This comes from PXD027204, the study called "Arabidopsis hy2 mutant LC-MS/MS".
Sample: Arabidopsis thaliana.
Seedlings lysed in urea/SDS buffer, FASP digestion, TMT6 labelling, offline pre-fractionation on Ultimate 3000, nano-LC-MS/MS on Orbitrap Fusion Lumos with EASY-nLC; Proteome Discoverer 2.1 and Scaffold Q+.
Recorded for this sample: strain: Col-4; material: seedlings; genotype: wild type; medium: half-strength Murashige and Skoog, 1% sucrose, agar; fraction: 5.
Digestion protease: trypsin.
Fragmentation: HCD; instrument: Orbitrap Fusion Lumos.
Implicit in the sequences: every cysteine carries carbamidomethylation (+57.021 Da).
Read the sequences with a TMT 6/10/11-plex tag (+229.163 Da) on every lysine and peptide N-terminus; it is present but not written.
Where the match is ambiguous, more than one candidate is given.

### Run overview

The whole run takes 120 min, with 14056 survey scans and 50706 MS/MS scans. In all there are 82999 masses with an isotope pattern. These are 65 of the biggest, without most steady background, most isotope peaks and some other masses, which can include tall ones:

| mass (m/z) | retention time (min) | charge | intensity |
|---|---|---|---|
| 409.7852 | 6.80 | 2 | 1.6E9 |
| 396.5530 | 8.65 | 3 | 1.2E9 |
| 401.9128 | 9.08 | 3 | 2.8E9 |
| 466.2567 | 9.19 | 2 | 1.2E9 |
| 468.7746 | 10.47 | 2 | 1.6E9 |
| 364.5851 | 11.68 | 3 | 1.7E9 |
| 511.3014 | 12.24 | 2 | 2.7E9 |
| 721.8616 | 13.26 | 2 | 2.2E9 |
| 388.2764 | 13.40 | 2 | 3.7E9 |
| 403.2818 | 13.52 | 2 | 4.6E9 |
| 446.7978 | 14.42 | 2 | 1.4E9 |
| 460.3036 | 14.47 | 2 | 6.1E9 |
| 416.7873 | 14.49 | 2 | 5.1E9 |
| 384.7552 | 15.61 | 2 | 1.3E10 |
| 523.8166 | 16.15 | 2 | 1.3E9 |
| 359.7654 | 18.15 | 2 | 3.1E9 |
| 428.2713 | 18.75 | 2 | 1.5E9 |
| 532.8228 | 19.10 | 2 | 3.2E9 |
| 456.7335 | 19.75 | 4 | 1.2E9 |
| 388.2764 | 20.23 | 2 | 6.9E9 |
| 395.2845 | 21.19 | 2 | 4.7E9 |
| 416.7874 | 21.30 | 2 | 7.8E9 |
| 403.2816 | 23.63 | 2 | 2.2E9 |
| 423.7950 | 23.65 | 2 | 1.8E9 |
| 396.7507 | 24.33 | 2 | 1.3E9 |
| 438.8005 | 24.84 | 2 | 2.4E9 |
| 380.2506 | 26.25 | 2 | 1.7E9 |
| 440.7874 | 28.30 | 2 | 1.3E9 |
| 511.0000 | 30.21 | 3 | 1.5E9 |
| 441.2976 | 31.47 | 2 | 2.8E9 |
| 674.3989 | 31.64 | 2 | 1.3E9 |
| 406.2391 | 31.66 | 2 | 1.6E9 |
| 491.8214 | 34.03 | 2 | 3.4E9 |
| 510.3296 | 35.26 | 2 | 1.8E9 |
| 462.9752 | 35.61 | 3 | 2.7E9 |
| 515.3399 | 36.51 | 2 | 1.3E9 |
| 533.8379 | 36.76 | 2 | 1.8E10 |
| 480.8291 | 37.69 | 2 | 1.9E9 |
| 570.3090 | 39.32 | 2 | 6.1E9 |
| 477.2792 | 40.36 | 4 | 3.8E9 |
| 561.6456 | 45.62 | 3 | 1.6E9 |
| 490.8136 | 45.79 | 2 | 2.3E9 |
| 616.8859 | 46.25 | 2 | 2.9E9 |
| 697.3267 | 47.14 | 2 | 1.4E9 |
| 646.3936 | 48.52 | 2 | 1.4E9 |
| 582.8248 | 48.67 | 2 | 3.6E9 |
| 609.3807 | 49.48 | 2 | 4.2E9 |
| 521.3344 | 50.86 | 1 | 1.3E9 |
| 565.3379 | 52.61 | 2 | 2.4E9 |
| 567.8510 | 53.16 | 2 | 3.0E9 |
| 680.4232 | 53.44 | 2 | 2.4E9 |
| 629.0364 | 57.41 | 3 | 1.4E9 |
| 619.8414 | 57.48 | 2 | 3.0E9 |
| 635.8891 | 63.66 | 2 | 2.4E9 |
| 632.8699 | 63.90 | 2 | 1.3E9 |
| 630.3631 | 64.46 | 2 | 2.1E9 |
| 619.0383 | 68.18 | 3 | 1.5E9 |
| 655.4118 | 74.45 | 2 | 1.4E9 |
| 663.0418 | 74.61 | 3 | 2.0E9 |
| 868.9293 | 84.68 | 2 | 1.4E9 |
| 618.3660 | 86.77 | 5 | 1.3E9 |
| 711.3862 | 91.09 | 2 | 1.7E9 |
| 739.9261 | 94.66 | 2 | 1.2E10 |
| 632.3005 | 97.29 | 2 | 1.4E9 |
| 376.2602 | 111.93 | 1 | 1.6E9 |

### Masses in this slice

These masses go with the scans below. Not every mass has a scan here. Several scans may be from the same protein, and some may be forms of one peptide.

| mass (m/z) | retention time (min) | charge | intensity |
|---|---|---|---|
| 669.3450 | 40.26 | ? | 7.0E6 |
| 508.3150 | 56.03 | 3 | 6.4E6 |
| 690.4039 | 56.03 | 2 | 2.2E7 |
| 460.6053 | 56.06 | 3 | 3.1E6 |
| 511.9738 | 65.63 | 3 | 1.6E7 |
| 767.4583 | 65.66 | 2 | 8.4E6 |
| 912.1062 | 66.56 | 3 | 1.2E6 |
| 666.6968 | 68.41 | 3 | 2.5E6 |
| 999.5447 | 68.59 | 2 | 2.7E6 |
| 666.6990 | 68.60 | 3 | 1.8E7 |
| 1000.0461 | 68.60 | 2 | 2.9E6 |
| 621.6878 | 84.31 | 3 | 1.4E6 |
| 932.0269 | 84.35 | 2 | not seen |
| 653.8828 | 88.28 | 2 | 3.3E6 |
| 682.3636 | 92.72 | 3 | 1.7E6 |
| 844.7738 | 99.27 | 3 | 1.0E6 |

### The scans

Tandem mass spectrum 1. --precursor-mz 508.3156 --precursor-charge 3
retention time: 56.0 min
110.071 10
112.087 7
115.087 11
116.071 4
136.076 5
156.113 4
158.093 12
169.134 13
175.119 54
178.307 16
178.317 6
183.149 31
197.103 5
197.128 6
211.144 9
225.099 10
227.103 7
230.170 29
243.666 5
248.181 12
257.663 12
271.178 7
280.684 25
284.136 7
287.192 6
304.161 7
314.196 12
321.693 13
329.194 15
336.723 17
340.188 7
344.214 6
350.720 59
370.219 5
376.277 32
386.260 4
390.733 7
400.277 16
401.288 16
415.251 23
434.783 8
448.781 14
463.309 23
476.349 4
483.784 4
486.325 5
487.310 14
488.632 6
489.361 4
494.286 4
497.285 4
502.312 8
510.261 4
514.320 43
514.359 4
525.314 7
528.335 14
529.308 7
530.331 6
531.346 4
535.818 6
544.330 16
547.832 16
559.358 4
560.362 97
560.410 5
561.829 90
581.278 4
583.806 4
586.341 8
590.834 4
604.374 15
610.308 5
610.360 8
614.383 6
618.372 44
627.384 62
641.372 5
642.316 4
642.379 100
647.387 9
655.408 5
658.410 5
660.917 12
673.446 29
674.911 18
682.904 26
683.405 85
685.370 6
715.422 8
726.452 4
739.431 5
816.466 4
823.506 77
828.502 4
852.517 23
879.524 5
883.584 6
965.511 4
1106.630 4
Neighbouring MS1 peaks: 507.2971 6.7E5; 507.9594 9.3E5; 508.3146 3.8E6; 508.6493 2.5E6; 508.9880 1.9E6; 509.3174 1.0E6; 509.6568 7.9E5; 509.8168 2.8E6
Labelled peaks: y1 (175.12), y3 (401.29), y4 (530.33), y5 (627.38), y5^2 (314.20), y6 (726.45), y7 (823.51), b1 (287.19), b2 (400.28), b3 (487.31), b4 (544.33), b5^2 (350.72), b7^2 (448.78), b9^2 (561.83), b10^2 (618.37), b11^2 (674.91), y1-NH3 (158.09), y2-NH3 (271.18), y5-NH3 (610.36), y10-NH3 (1106.63), b5-NH3 (683.41), b6-NH3^2 (390.73), b7-NH3 (879.52), p-H2O^3 (502.31), int PV-CO (169.13), int PV (197.13), int PE (227.10), int PEI (340.19), imm. R-NH3 (112.09), cleaved tag (230.17)
Suggested sequence: GLSGRPVPEILR
Estimated confidence: confident, 99%
Protein: SufE-like protein 1, chloroplastic/mitochondrial (SUFE1, Q84W65)
Further peaks fit a co-eluting peptide: NAVQPILPSK, charge 3, m/z 508.99; its peaks: y1 (376.28), b2 (415.25), y2 (463.31), b3 (514.32), y3 (560.36), b4 (642.38), y4 (673.45), b5 (739.43), b6 (852.52), y6 (883.58)

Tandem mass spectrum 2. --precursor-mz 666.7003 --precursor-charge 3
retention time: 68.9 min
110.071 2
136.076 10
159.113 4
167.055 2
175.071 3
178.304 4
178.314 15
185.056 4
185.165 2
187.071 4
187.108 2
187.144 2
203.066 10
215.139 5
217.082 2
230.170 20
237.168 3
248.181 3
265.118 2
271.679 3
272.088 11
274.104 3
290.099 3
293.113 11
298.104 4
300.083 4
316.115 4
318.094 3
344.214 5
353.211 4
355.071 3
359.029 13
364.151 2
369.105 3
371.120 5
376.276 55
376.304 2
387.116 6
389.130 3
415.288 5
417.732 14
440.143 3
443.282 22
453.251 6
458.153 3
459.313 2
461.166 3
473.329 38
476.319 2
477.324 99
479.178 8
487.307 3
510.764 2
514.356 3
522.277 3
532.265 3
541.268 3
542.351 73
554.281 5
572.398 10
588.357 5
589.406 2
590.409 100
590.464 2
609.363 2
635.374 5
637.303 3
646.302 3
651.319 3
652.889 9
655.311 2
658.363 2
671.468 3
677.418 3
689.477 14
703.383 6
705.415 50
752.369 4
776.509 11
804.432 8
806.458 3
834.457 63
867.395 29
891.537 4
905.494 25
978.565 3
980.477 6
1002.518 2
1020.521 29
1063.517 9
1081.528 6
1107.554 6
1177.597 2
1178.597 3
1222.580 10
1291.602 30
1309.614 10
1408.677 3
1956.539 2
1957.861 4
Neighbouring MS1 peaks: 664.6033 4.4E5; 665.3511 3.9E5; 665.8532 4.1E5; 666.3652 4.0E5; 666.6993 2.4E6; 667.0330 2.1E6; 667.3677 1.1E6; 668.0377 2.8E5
Labelled peaks: y1 (376.28), y2 (477.32), y3 (590.41), y4 (689.48), y5 (776.51), y6 (891.54), y7 (978.57), b1 (344.21), b2 (443.28), b3 (542.35), b4 (705.42), b5 (834.46), b6 (905.49), b7 (1020.52), b8 (1107.55), b9 (1222.58), b10 (1309.61), b11 (1408.68), y2-H2O (459.31), y3-H2O (572.40), y4-H2O (671.47), b7-H2O (1002.52), b10-H2O (1291.60), a2 (415.29), a3 (514.36), a4 (677.42), a5 (806.46), int SV-CO (159.11), int DS-CO (175.07), int DS-H2O (185.06), int AD (187.07), int SV (187.11), int LT-CO (187.14), int DS (203.07), int LT (215.14), int YE-CO (265.12), int SDS-H2O (272.09), int ADS (274.10), int SDS (290.10), int YE (293.11), int EAD-H2O (298.10), int DSD-H2O (300.08), int EAD (316.12), int DSD (318.09), int YEA (364.15), int ADSD (389.13), int YEAD (479.18), imm. Y (136.08), cleaved tag (230.17)
Suggested sequence: NVVYEADSDSVLTK
Estimated confidence: confident, 99%
Protein: SufE-like protein 1, chloroplastic/mitochondrial (SUFE1, Q84W65)

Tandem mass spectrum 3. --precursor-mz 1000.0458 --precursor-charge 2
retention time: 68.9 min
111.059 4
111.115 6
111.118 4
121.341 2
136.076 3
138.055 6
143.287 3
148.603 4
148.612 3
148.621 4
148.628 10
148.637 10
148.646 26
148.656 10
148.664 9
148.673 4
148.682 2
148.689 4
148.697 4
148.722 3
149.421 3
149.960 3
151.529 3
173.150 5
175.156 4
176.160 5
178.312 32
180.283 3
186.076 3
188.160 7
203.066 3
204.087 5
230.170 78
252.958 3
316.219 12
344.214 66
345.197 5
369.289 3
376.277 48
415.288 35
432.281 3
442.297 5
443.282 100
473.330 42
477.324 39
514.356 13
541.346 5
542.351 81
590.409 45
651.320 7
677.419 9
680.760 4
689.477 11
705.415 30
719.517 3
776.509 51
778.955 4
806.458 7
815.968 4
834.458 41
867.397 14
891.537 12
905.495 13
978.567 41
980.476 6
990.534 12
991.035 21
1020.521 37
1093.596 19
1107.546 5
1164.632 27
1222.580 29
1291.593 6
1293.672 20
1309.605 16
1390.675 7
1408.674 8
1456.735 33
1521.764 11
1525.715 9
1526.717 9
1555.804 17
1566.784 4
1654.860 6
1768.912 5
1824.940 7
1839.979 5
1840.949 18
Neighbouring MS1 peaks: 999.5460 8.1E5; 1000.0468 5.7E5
Labelled peaks: y1 (376.28), y2 (477.32), y3 (590.41), y4 (689.48), y5 (776.51), y6 (891.54), y7 (978.57), y8 (1093.60), y9 (1164.63), y10 (1293.67), y11 (1456.74), y12 (1555.80), b1 (344.21), b2 (443.28), b3 (542.35), b4 (705.42), b5 (834.46), b6 (905.50), b7 (1020.52), b8 (1107.55), b9 (1222.58), b10 (1309.61), b11 (1408.67), b12 (1521.76), b10-H2O (1291.59), b11-H2O (1390.68), a1 (316.22), a2 (415.29), a3 (514.36), a4 (677.42), a5 (806.46), p-H2O^2 (990.53), p-NH3^2 (991.04), int DS (203.07), imm. Y (136.08), cleaved tag (230.17)
Suggested sequence: NVVYEADSDSVLTK at M+1
Estimated confidence: confident, 99%
Protein: SufE-like protein 1, chloroplastic/mitochondrial (SUFE1, Q84W65)

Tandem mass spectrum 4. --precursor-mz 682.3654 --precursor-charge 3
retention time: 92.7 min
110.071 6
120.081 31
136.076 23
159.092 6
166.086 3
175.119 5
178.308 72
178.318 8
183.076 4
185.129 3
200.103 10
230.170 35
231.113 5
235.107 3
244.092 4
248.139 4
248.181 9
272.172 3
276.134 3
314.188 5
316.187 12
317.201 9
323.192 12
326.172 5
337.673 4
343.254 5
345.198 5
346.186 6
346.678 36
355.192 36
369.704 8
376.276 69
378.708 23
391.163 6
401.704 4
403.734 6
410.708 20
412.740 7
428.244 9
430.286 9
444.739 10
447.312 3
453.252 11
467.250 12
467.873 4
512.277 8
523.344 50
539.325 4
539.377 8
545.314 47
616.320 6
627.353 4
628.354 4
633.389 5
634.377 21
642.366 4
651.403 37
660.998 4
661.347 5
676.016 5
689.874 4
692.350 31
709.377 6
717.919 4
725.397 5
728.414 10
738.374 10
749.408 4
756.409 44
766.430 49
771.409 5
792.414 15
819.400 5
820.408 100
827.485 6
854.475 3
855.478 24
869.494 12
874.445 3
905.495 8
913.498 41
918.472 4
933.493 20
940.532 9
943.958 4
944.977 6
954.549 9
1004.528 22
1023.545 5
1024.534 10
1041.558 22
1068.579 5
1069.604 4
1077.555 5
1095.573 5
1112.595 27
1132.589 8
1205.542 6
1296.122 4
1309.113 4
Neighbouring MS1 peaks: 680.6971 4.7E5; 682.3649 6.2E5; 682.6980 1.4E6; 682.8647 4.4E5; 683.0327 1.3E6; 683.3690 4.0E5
Labelled peaks: y1 (376.28), y2 (523.34), y3 (651.40), y4 (766.43), y5 (913.50), y6 (1041.56), y7 (1112.60), b1 (317.20), b2 (430.29), b3 (545.31), b4 (692.35), b5 (820.41), b6 (933.49), b7 (1004.53), b8 (1132.59), y3-H2O (633.39), y3-NH3 (634.38), y4-NH3 (749.41), y6-H2O (1023.55), y6-NH3 (1024.53), y6-H2O^2 (512.28), y7-NH3 (1095.57), b4-CH4SO (628.35), b5-CH4SO (756.41), b6-CH4SO (869.49), b7-CH4SO (940.53), a5 (792.41), a6 (905.50), int IA (185.13), int AQ (200.10), int DQ (244.09), int QF-CO (248.14), int QF (276.13), int QFD (391.16), imm. F (120.08), cleaved tag (230.17)
Suggested sequence: SLDM[+15.9949]QIAQFDQFK
Estimated confidence: confident, 99%
Protein: GDSL esterase/lipase At5g14450 (At5g14450, Q9LY84)

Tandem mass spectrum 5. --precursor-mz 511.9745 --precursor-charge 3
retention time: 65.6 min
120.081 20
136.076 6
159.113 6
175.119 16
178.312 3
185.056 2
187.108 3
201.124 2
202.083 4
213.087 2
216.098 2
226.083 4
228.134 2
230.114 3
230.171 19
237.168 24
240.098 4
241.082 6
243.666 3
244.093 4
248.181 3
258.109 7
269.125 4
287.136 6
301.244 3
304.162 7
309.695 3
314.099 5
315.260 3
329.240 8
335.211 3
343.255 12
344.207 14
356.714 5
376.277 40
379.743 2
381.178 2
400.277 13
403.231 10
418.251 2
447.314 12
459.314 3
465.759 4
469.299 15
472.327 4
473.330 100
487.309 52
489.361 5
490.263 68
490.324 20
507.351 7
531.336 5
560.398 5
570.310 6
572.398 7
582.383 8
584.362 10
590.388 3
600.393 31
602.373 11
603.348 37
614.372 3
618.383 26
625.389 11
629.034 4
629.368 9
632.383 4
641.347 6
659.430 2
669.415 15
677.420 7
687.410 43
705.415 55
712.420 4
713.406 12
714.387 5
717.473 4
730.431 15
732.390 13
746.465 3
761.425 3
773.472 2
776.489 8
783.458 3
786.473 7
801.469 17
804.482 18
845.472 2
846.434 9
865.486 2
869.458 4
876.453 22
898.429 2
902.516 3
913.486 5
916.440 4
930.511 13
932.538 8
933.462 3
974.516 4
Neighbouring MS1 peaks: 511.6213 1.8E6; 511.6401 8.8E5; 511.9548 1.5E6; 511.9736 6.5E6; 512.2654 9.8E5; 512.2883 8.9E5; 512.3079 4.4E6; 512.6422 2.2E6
Labelled peaks: y1 (376.28), y2 (473.33), y2^2 (237.17), y3 (602.37), y4 (730.43), b1 (343.26), b2 (490.32), b3 (618.38), b4 (705.42), b5 (804.48), b6 (932.54), y3-H2O (584.36), y4-H2O (712.42), y4-NH3 (713.41), y4-H2O^2 (356.71), b4-H2O (687.41), b5-H2O (786.47), a1 (315.26), a3 (590.39), a4 (677.42), a5 (776.49), int SV-CO (159.11), int SV (187.11), int QS (216.10), int VQ (228.13), int QE-CO (230.11), int QE-H2O (240.10), int QE (258.11), imm. F (120.08), cleaved tag (230.17)
Suggested sequence: LFQSVQEPK
Estimated confidence: confident, 99%
Protein: SufE-like protein 1, chloroplastic/mitochondrial (SUFE1, Q84W65)
Further peaks fit a co-eluting peptide: VASLSNELSVER, charge 3, m/z 511.62; its peaks: y1 (175.12), y2 (304.16), b2 (400.28), y3 (403.23), b3 (487.31), y4 (490.26), b4 (600.39), y5 (603.35), y6 (732.39), b6 (801.47), y7 (846.43), b7 (930.51), y8 (933.46)

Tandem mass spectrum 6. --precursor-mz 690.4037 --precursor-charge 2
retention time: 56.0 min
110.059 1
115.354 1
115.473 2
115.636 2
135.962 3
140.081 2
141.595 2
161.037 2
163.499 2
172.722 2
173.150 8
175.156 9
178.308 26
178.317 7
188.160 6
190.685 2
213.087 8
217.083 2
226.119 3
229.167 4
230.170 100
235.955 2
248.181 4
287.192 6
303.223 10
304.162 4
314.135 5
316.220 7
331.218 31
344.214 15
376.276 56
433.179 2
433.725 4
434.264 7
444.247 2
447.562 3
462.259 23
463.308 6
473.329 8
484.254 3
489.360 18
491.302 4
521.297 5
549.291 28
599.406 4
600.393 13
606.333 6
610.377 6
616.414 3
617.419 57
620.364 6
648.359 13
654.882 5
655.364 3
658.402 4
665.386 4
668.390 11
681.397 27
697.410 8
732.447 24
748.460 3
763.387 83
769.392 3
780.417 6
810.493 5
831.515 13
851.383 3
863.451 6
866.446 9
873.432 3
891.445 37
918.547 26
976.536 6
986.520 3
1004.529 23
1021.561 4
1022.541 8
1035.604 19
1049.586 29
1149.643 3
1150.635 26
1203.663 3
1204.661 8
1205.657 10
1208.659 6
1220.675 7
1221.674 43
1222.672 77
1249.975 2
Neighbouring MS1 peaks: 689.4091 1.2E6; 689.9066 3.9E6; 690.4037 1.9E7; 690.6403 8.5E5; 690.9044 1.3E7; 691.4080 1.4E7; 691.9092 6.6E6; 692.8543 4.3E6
Labelled peaks: y1 (376.28), y2 (489.36), y3 (617.42), y4 (732.45), y5 (831.52), y6 (918.55), y7 (1049.59), b1 (331.22), b2 (462.26), b3 (549.29), b4 (648.36), b5 (763.39), b6 (891.45), b7 (1004.53), y3-H2O (599.41), y3-NH3 (600.39), b2-H2O (444.25), b6-H2O (873.43), b7-H2O (986.52), a1 (303.22), a2 (434.26), a3 (521.30), a4 (620.36), a6 (863.45), a7 (976.54), p-H2O^2 (681.40), cleaved tag (230.17)
Suggested sequence: TMSVDQLK
Estimated confidence: confident, 99%
Protein: GDSL esterase/lipase At5g14450 (At5g14450, Q9LY84)
Further peaks fit a co-eluting peptide: NPQLSFSK, charge 2, m/z 689.91; its peaks: y2 (463.31), y3 (610.38), y4 (697.41), y5 (810.49), y7 (1035.60)

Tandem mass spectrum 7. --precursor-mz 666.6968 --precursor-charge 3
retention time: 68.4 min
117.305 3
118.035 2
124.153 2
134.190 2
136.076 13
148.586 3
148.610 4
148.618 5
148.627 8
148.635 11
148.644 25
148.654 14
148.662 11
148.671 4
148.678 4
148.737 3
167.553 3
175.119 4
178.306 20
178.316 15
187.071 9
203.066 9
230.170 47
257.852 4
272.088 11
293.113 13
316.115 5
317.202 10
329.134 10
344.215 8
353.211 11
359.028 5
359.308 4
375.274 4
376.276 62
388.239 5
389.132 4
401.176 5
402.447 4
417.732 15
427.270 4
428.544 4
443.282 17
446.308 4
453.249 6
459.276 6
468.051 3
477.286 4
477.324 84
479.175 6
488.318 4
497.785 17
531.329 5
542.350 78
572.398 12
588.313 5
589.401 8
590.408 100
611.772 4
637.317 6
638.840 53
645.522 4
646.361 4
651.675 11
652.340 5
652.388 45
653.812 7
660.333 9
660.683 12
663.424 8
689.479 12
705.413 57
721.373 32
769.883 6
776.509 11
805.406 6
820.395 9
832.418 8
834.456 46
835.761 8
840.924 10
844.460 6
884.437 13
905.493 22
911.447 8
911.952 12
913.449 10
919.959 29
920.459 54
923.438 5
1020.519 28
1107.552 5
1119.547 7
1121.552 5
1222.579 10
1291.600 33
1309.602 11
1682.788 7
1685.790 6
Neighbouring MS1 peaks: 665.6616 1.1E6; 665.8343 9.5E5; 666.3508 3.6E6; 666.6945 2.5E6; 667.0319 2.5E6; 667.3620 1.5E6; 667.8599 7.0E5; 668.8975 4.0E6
Same precursor as scan 2. The peaks in common include scan 2's b8, b9, b10, y1, y2, y3, y4 and y5.
Labelled peaks: y1 (376.28), y2 (477.32), y3 (590.41), y4 (689.48), y5 (776.51), b1 (344.22), b2 (443.28), b3 (542.35), b4 (705.41), b5 (834.46), b6 (905.49), b7 (1020.52), b8 (1107.55), b9 (1222.58), b10 (1309.60), y3-H2O (572.40), b10-H2O (1291.60), int AD (187.07), int DS (203.07), int YE (293.11), int EAD (316.12), int ADSD (389.13), int YEAD (479.18), imm. Y (136.08), cleaved tag (230.17)
Suggested sequence: NVVYEADSDSVLTK
Estimated confidence: confident, 99%
Protein: SufE-like protein 1, chloroplastic/mitochondrial (SUFE1, Q84W65)

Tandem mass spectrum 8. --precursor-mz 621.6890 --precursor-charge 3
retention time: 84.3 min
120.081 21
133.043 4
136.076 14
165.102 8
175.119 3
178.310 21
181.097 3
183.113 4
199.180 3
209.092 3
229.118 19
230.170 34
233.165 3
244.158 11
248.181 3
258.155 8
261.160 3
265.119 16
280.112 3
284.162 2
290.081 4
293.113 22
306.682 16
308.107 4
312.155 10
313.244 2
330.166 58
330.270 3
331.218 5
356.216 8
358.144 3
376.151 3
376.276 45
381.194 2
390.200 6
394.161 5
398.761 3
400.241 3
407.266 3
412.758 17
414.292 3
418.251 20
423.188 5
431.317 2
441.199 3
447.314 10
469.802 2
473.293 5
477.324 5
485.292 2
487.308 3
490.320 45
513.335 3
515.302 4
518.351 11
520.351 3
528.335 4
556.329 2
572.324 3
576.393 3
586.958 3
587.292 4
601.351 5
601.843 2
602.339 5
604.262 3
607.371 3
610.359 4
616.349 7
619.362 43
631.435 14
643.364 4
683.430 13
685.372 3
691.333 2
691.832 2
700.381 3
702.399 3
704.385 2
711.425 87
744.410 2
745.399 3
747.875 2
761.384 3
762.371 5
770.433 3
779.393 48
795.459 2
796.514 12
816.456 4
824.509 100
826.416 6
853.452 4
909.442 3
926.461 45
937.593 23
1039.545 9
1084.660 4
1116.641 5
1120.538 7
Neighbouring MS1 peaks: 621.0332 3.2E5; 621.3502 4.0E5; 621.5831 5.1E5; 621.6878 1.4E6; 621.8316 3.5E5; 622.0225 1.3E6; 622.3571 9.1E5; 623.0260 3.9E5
Labelled peaks: y1 (376.28), y2 (490.32), y3 (619.36), y4 (779.39), y4^2 (390.20), y5 (926.46), y6 (1039.55), b1 (331.22), b2 (418.25), b3 (515.30), b5 (711.43), b6 (824.51), b7 (937.59), b8 (1084.66), y2-NH3 (473.29), y3-H2O (601.35), y3-NH3 (602.34), y4-H2O (761.38), y4-NH3 (762.37), y4-H2O^2 (381.19), y5-NH3 (909.44), b2-H2O (400.24), a3 (487.31), a5 (683.43), a6 (796.51), int IF-CO (233.17), int IF (261.16), int FC-CO (280.11), int CE (290.08), int FC (308.11), int PPVL (407.27), int PPVLI (520.35), imm. F (120.08), imm. C(cam) (133.04), cleaved tag (230.17)
Suggested sequence: TSPPVLIFCENK
Estimated confidence: confident, 99%
Protein: DEAD-box ATP-dependent RNA helicase 35 (RH35, Q9LU46)

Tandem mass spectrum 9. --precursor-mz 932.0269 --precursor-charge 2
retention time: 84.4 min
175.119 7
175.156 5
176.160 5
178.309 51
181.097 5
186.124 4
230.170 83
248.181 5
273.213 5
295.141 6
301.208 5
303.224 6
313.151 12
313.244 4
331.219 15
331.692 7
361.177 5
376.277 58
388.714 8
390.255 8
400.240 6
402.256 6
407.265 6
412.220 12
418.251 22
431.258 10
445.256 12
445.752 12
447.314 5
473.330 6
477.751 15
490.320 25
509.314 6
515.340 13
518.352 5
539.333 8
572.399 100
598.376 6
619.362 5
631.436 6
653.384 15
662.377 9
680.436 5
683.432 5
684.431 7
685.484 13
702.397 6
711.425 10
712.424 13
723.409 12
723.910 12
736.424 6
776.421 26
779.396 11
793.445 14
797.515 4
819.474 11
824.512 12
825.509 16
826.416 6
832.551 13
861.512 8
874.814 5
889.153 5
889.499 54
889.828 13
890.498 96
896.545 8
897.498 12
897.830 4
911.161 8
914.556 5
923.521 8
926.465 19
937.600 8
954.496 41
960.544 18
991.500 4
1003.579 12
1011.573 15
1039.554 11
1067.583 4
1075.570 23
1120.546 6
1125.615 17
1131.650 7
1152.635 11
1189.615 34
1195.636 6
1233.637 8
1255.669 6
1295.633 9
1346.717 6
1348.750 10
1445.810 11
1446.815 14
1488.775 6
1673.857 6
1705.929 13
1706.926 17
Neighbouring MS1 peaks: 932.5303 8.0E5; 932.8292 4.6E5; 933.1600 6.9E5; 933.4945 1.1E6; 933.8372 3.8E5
Same neutral mass as scan 8, at another charge and at about the same time. Recurring here: that scan's b6, b7, y1, y2, y3, y4, y5 and y6.
Labelled peaks: y1 (376.28), y2 (490.32), y3 (619.36), y4 (779.40), y5 (926.47), y6 (1039.55), y7 (1152.64), y9 (1348.75), y10 (1445.81), y10^2 (723.41), b1 (331.22), b2 (418.25), b5 (711.43), b6 (824.51), b7 (937.60), b2-H2O (400.24), a1 (303.22), a2 (390.26), a5 (683.43), p-NH3^2 (923.52), cleaved tag (230.17), y10^2 iso1 (723.91), y10 iso1 (1446.82)
Suggested sequence: TSPPVLIFCENK
Estimated confidence: confident, 99%
Protein: DEAD-box ATP-dependent RNA helicase 35 (RH35, Q9LU46)

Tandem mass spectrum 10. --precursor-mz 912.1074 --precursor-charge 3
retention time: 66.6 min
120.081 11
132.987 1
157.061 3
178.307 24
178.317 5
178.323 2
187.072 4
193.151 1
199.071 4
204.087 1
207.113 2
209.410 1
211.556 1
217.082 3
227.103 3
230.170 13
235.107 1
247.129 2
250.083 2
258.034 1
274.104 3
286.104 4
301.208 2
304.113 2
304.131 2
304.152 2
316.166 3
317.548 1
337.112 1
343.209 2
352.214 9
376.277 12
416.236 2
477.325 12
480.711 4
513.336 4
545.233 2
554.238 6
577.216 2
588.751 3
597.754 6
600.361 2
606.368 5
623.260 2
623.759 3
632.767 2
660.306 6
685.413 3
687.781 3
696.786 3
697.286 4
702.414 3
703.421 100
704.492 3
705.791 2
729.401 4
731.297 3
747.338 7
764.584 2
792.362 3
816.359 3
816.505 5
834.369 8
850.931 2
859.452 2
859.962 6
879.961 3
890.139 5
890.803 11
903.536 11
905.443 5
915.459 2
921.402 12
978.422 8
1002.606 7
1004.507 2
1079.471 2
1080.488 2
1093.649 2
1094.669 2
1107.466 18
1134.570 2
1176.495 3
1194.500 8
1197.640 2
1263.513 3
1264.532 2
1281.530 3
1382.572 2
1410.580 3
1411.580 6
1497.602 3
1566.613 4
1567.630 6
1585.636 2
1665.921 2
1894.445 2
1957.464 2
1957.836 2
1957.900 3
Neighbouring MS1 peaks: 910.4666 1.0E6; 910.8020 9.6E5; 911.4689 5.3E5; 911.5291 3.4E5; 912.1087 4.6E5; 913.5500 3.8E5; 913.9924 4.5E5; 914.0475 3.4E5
Labelled peaks: y1 (376.28), y2 (477.33), y3 (606.37), y4 (703.42), y4^2 (352.21), y5 (816.51), y6 (903.54), y7 (1002.61), b2 (416.24), b4 (660.31), b5 (747.34), b6 (834.37), b7 (921.40), b8 (978.42), b9 (1107.47), b10 (1194.50), b11 (1281.53), b12 (1410.58), b13 (1497.60), y4-H2O (685.41), y4-H2O^2 (343.21), b6-H2O (816.36), b10-H2O (1176.50), b11-H2O (1263.51), a9 (1079.47), a12 (1382.57), int GE (187.07), int ES-H2O (199.07), int SF-CO (207.11), int ES (217.08), int PE (227.10), int SF (235.11), int SGE (274.10), int ESS-H2O (286.10), int ESS (304.11), imm. F (120.08), cleaved tag (230.17), b12 iso1 (1411.58)
Suggested sequence: GEEDSSSGESSESSFVSIPETK at M+1
Estimated confidence: confident, 99%
Protein: SufE-like protein 1, chloroplastic/mitochondrial (SUFE1, Q84W65)

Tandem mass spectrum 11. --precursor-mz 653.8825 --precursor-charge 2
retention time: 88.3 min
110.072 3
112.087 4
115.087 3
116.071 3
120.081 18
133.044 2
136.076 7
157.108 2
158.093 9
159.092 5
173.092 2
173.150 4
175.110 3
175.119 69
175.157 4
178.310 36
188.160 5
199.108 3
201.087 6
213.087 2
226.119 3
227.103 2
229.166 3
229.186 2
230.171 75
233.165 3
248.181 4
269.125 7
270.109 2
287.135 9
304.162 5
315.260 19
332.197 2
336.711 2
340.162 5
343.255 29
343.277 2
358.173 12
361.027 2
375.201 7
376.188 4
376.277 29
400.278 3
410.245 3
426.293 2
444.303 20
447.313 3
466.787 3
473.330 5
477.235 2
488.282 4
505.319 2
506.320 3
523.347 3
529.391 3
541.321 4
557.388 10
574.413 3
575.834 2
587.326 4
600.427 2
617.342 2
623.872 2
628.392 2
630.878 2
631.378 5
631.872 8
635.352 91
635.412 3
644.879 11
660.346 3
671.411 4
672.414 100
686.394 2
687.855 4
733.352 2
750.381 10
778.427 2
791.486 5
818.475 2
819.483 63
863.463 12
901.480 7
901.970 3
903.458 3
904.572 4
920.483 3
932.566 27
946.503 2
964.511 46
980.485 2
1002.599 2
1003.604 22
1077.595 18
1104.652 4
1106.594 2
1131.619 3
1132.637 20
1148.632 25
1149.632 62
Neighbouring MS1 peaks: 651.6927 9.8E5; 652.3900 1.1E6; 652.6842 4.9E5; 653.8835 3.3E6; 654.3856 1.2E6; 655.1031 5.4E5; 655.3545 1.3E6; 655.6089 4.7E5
Labelled peaks: y1 (175.12), y2 (304.16), y3 (375.20), y4 (488.28), y5 (635.35), y6 (750.38), y7 (863.46), y8 (964.51), b1 (343.26), b2 (444.30), b3 (557.39), b4 (672.41), b5 (819.48), b6 (932.57), b7 (1003.60), b8 (1132.64), y1-H2O (157.11), y1-NH3 (158.09), y2-NH3 (287.14), y3-NH3 (358.17), y5-H2O (617.34), y6-NH3 (733.35), y8-H2O (946.50), b2-H2O (426.29), a1 (315.26), a3 (529.39), a5 (791.49), a6 (904.57), a8 (1104.65), p-H2O^2 (644.88), int AE-CO (173.09), int AE (201.09), int FIA (332.20), int IDF (376.19), int TIDF (477.24), imm. R-NH3 (112.09), imm. F (120.08), cleaved tag (230.17)
Suggested sequence: LTIDFIAER
Estimated confidence: confident, 99%
Protein: GDSL esterase/lipase At5g14450 (At5g14450, Q9LY84)

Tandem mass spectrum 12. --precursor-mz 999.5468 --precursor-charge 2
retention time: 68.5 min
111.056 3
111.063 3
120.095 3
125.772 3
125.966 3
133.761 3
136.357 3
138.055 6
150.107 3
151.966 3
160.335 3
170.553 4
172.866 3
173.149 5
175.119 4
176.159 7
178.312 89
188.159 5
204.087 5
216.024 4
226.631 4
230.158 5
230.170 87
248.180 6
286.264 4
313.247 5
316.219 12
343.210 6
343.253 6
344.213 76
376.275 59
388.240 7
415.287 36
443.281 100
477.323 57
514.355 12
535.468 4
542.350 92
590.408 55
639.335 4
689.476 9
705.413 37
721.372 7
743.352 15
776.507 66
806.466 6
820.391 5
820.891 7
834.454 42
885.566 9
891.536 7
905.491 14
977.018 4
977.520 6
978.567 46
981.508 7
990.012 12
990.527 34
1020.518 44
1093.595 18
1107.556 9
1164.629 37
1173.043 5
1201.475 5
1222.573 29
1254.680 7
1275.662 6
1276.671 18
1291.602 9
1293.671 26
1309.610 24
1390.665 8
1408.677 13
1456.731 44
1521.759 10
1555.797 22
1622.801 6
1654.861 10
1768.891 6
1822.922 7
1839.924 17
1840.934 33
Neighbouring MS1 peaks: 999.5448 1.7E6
Same neutral mass as scan 2, in a different charge state and at about the same time. Recurring here: that scan's b11, y1, y2, y3, y4, y5, y6 and y7.
Labelled peaks: y1 (376.28), y2 (477.32), y3 (590.41), y4 (689.48), y5 (776.51), y6 (891.54), y7 (978.57), y8 (1093.60), y9 (1164.63), y10 (1293.67), y11 (1456.73), y12 (1555.80), y13 (1654.86), b1 (344.21), b2 (443.28), b3 (542.35), b4 (705.41), b5 (834.45), b6 (905.49), b7 (1020.52), b8 (1107.56), b9 (1222.57), b10 (1309.61), b11 (1408.68), b12 (1521.76), b13 (1622.80), y10-H2O (1275.66), b10-H2O (1291.60), b11-H2O (1390.67), a1 (316.22), a2 (415.29), a3 (514.36), p-H2O^2 (990.53), cleaved tag (230.17)
Suggested sequence: NVVYEADSDSVLTK
Estimated confidence: confident, 99%
Protein: SufE-like protein 1, chloroplastic/mitochondrial (SUFE1, Q84W65)

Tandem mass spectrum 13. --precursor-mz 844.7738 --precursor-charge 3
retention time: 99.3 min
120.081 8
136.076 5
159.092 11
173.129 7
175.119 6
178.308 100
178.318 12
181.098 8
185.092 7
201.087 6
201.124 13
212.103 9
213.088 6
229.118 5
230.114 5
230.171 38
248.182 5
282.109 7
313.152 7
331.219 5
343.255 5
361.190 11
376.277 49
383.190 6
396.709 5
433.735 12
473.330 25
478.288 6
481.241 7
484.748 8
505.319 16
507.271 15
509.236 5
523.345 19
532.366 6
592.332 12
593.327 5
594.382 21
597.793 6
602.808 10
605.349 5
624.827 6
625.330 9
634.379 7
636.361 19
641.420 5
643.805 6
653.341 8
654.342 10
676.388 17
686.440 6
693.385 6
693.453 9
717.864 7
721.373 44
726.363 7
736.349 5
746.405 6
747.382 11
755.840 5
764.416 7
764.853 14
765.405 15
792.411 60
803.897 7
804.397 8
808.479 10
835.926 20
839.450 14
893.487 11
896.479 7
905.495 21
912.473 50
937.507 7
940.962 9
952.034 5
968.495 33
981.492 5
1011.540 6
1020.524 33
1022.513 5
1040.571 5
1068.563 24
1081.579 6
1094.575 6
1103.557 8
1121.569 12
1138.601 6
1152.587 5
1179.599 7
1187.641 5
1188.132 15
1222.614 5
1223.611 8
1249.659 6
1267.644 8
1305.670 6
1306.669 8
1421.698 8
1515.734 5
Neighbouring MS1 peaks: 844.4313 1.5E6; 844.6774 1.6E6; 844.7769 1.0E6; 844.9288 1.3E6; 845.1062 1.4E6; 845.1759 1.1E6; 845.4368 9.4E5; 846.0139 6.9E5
Labelled peaks: y1 (376.28), y2 (523.35), y3 (594.38), y4 (693.45), y5 (808.48), y11^2 (726.36), b3 (605.35), b4 (676.39), b5 (839.45), b6 (968.50), b7 (1081.58), b8 (1138.60), b9 (1267.64), y9-NH3^2 (624.83), imm. F (120.08), imm. Y (136.08), cleaved tag (230.17)
Suggested sequence: FIDAYELGEAEQEDVAFK
Estimated confidence: confident, 99%
Protein: Coiled-coil domain-containing protein SCD2 (SCD2, Q8RWD5)

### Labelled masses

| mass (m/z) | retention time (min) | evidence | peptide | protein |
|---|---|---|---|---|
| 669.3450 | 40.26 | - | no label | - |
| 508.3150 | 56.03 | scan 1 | GLSGRPVPEILR | SUFE1 |
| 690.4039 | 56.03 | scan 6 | TMSVDQLK | At5g14450 |
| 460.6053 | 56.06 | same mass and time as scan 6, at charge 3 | TMSVDQLK | At5g14450 |
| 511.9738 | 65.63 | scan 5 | LFQSVQEPK | SUFE1 |
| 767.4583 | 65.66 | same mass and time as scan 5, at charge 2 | LFQSVQEPK | SUFE1 |
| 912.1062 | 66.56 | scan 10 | GEEDSSSGESSESSFVSIPETK at M+1 | SUFE1 |
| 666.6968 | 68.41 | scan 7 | NVVYEADSDSVLTK | SUFE1 |
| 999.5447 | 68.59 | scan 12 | NVVYEADSDSVLTK | SUFE1 |
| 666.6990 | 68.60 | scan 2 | NVVYEADSDSVLTK | SUFE1 |
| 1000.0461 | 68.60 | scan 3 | NVVYEADSDSVLTK at M+1 | SUFE1 |
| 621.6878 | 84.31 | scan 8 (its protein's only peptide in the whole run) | TSPPVLIFCENK | RH35 (rests on one peptide) |
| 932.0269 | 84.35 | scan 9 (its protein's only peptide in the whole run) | TSPPVLIFCENK | RH35 (rests on one peptide) |
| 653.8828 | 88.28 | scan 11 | LTIDFIAER | At5g14450 |
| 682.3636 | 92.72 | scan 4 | SLDM[+15.9949]QIAQFDQFK | At5g14450 |
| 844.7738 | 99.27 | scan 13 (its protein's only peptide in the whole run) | FIDAYELGEAEQEDVAFK | SCD2 (rests on one peptide) |

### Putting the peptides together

- Scans 1, 2, 3, 5, 7, 10 and 12: 4 peptides of SufE-like protein 1, chloroplastic/mitochondrial (SUFE1, Q84W65). These scans cover residues 93-101, 146-159, 168-179 and 220-241 of its 371 residues.
- Scans 4, 6 and 11: 3 peptides of GDSL esterase/lipase At5g14450 (At5g14450, Q9LY84). These scans cover residues 83-91, 137-149 and 194-201 of its 389 residues.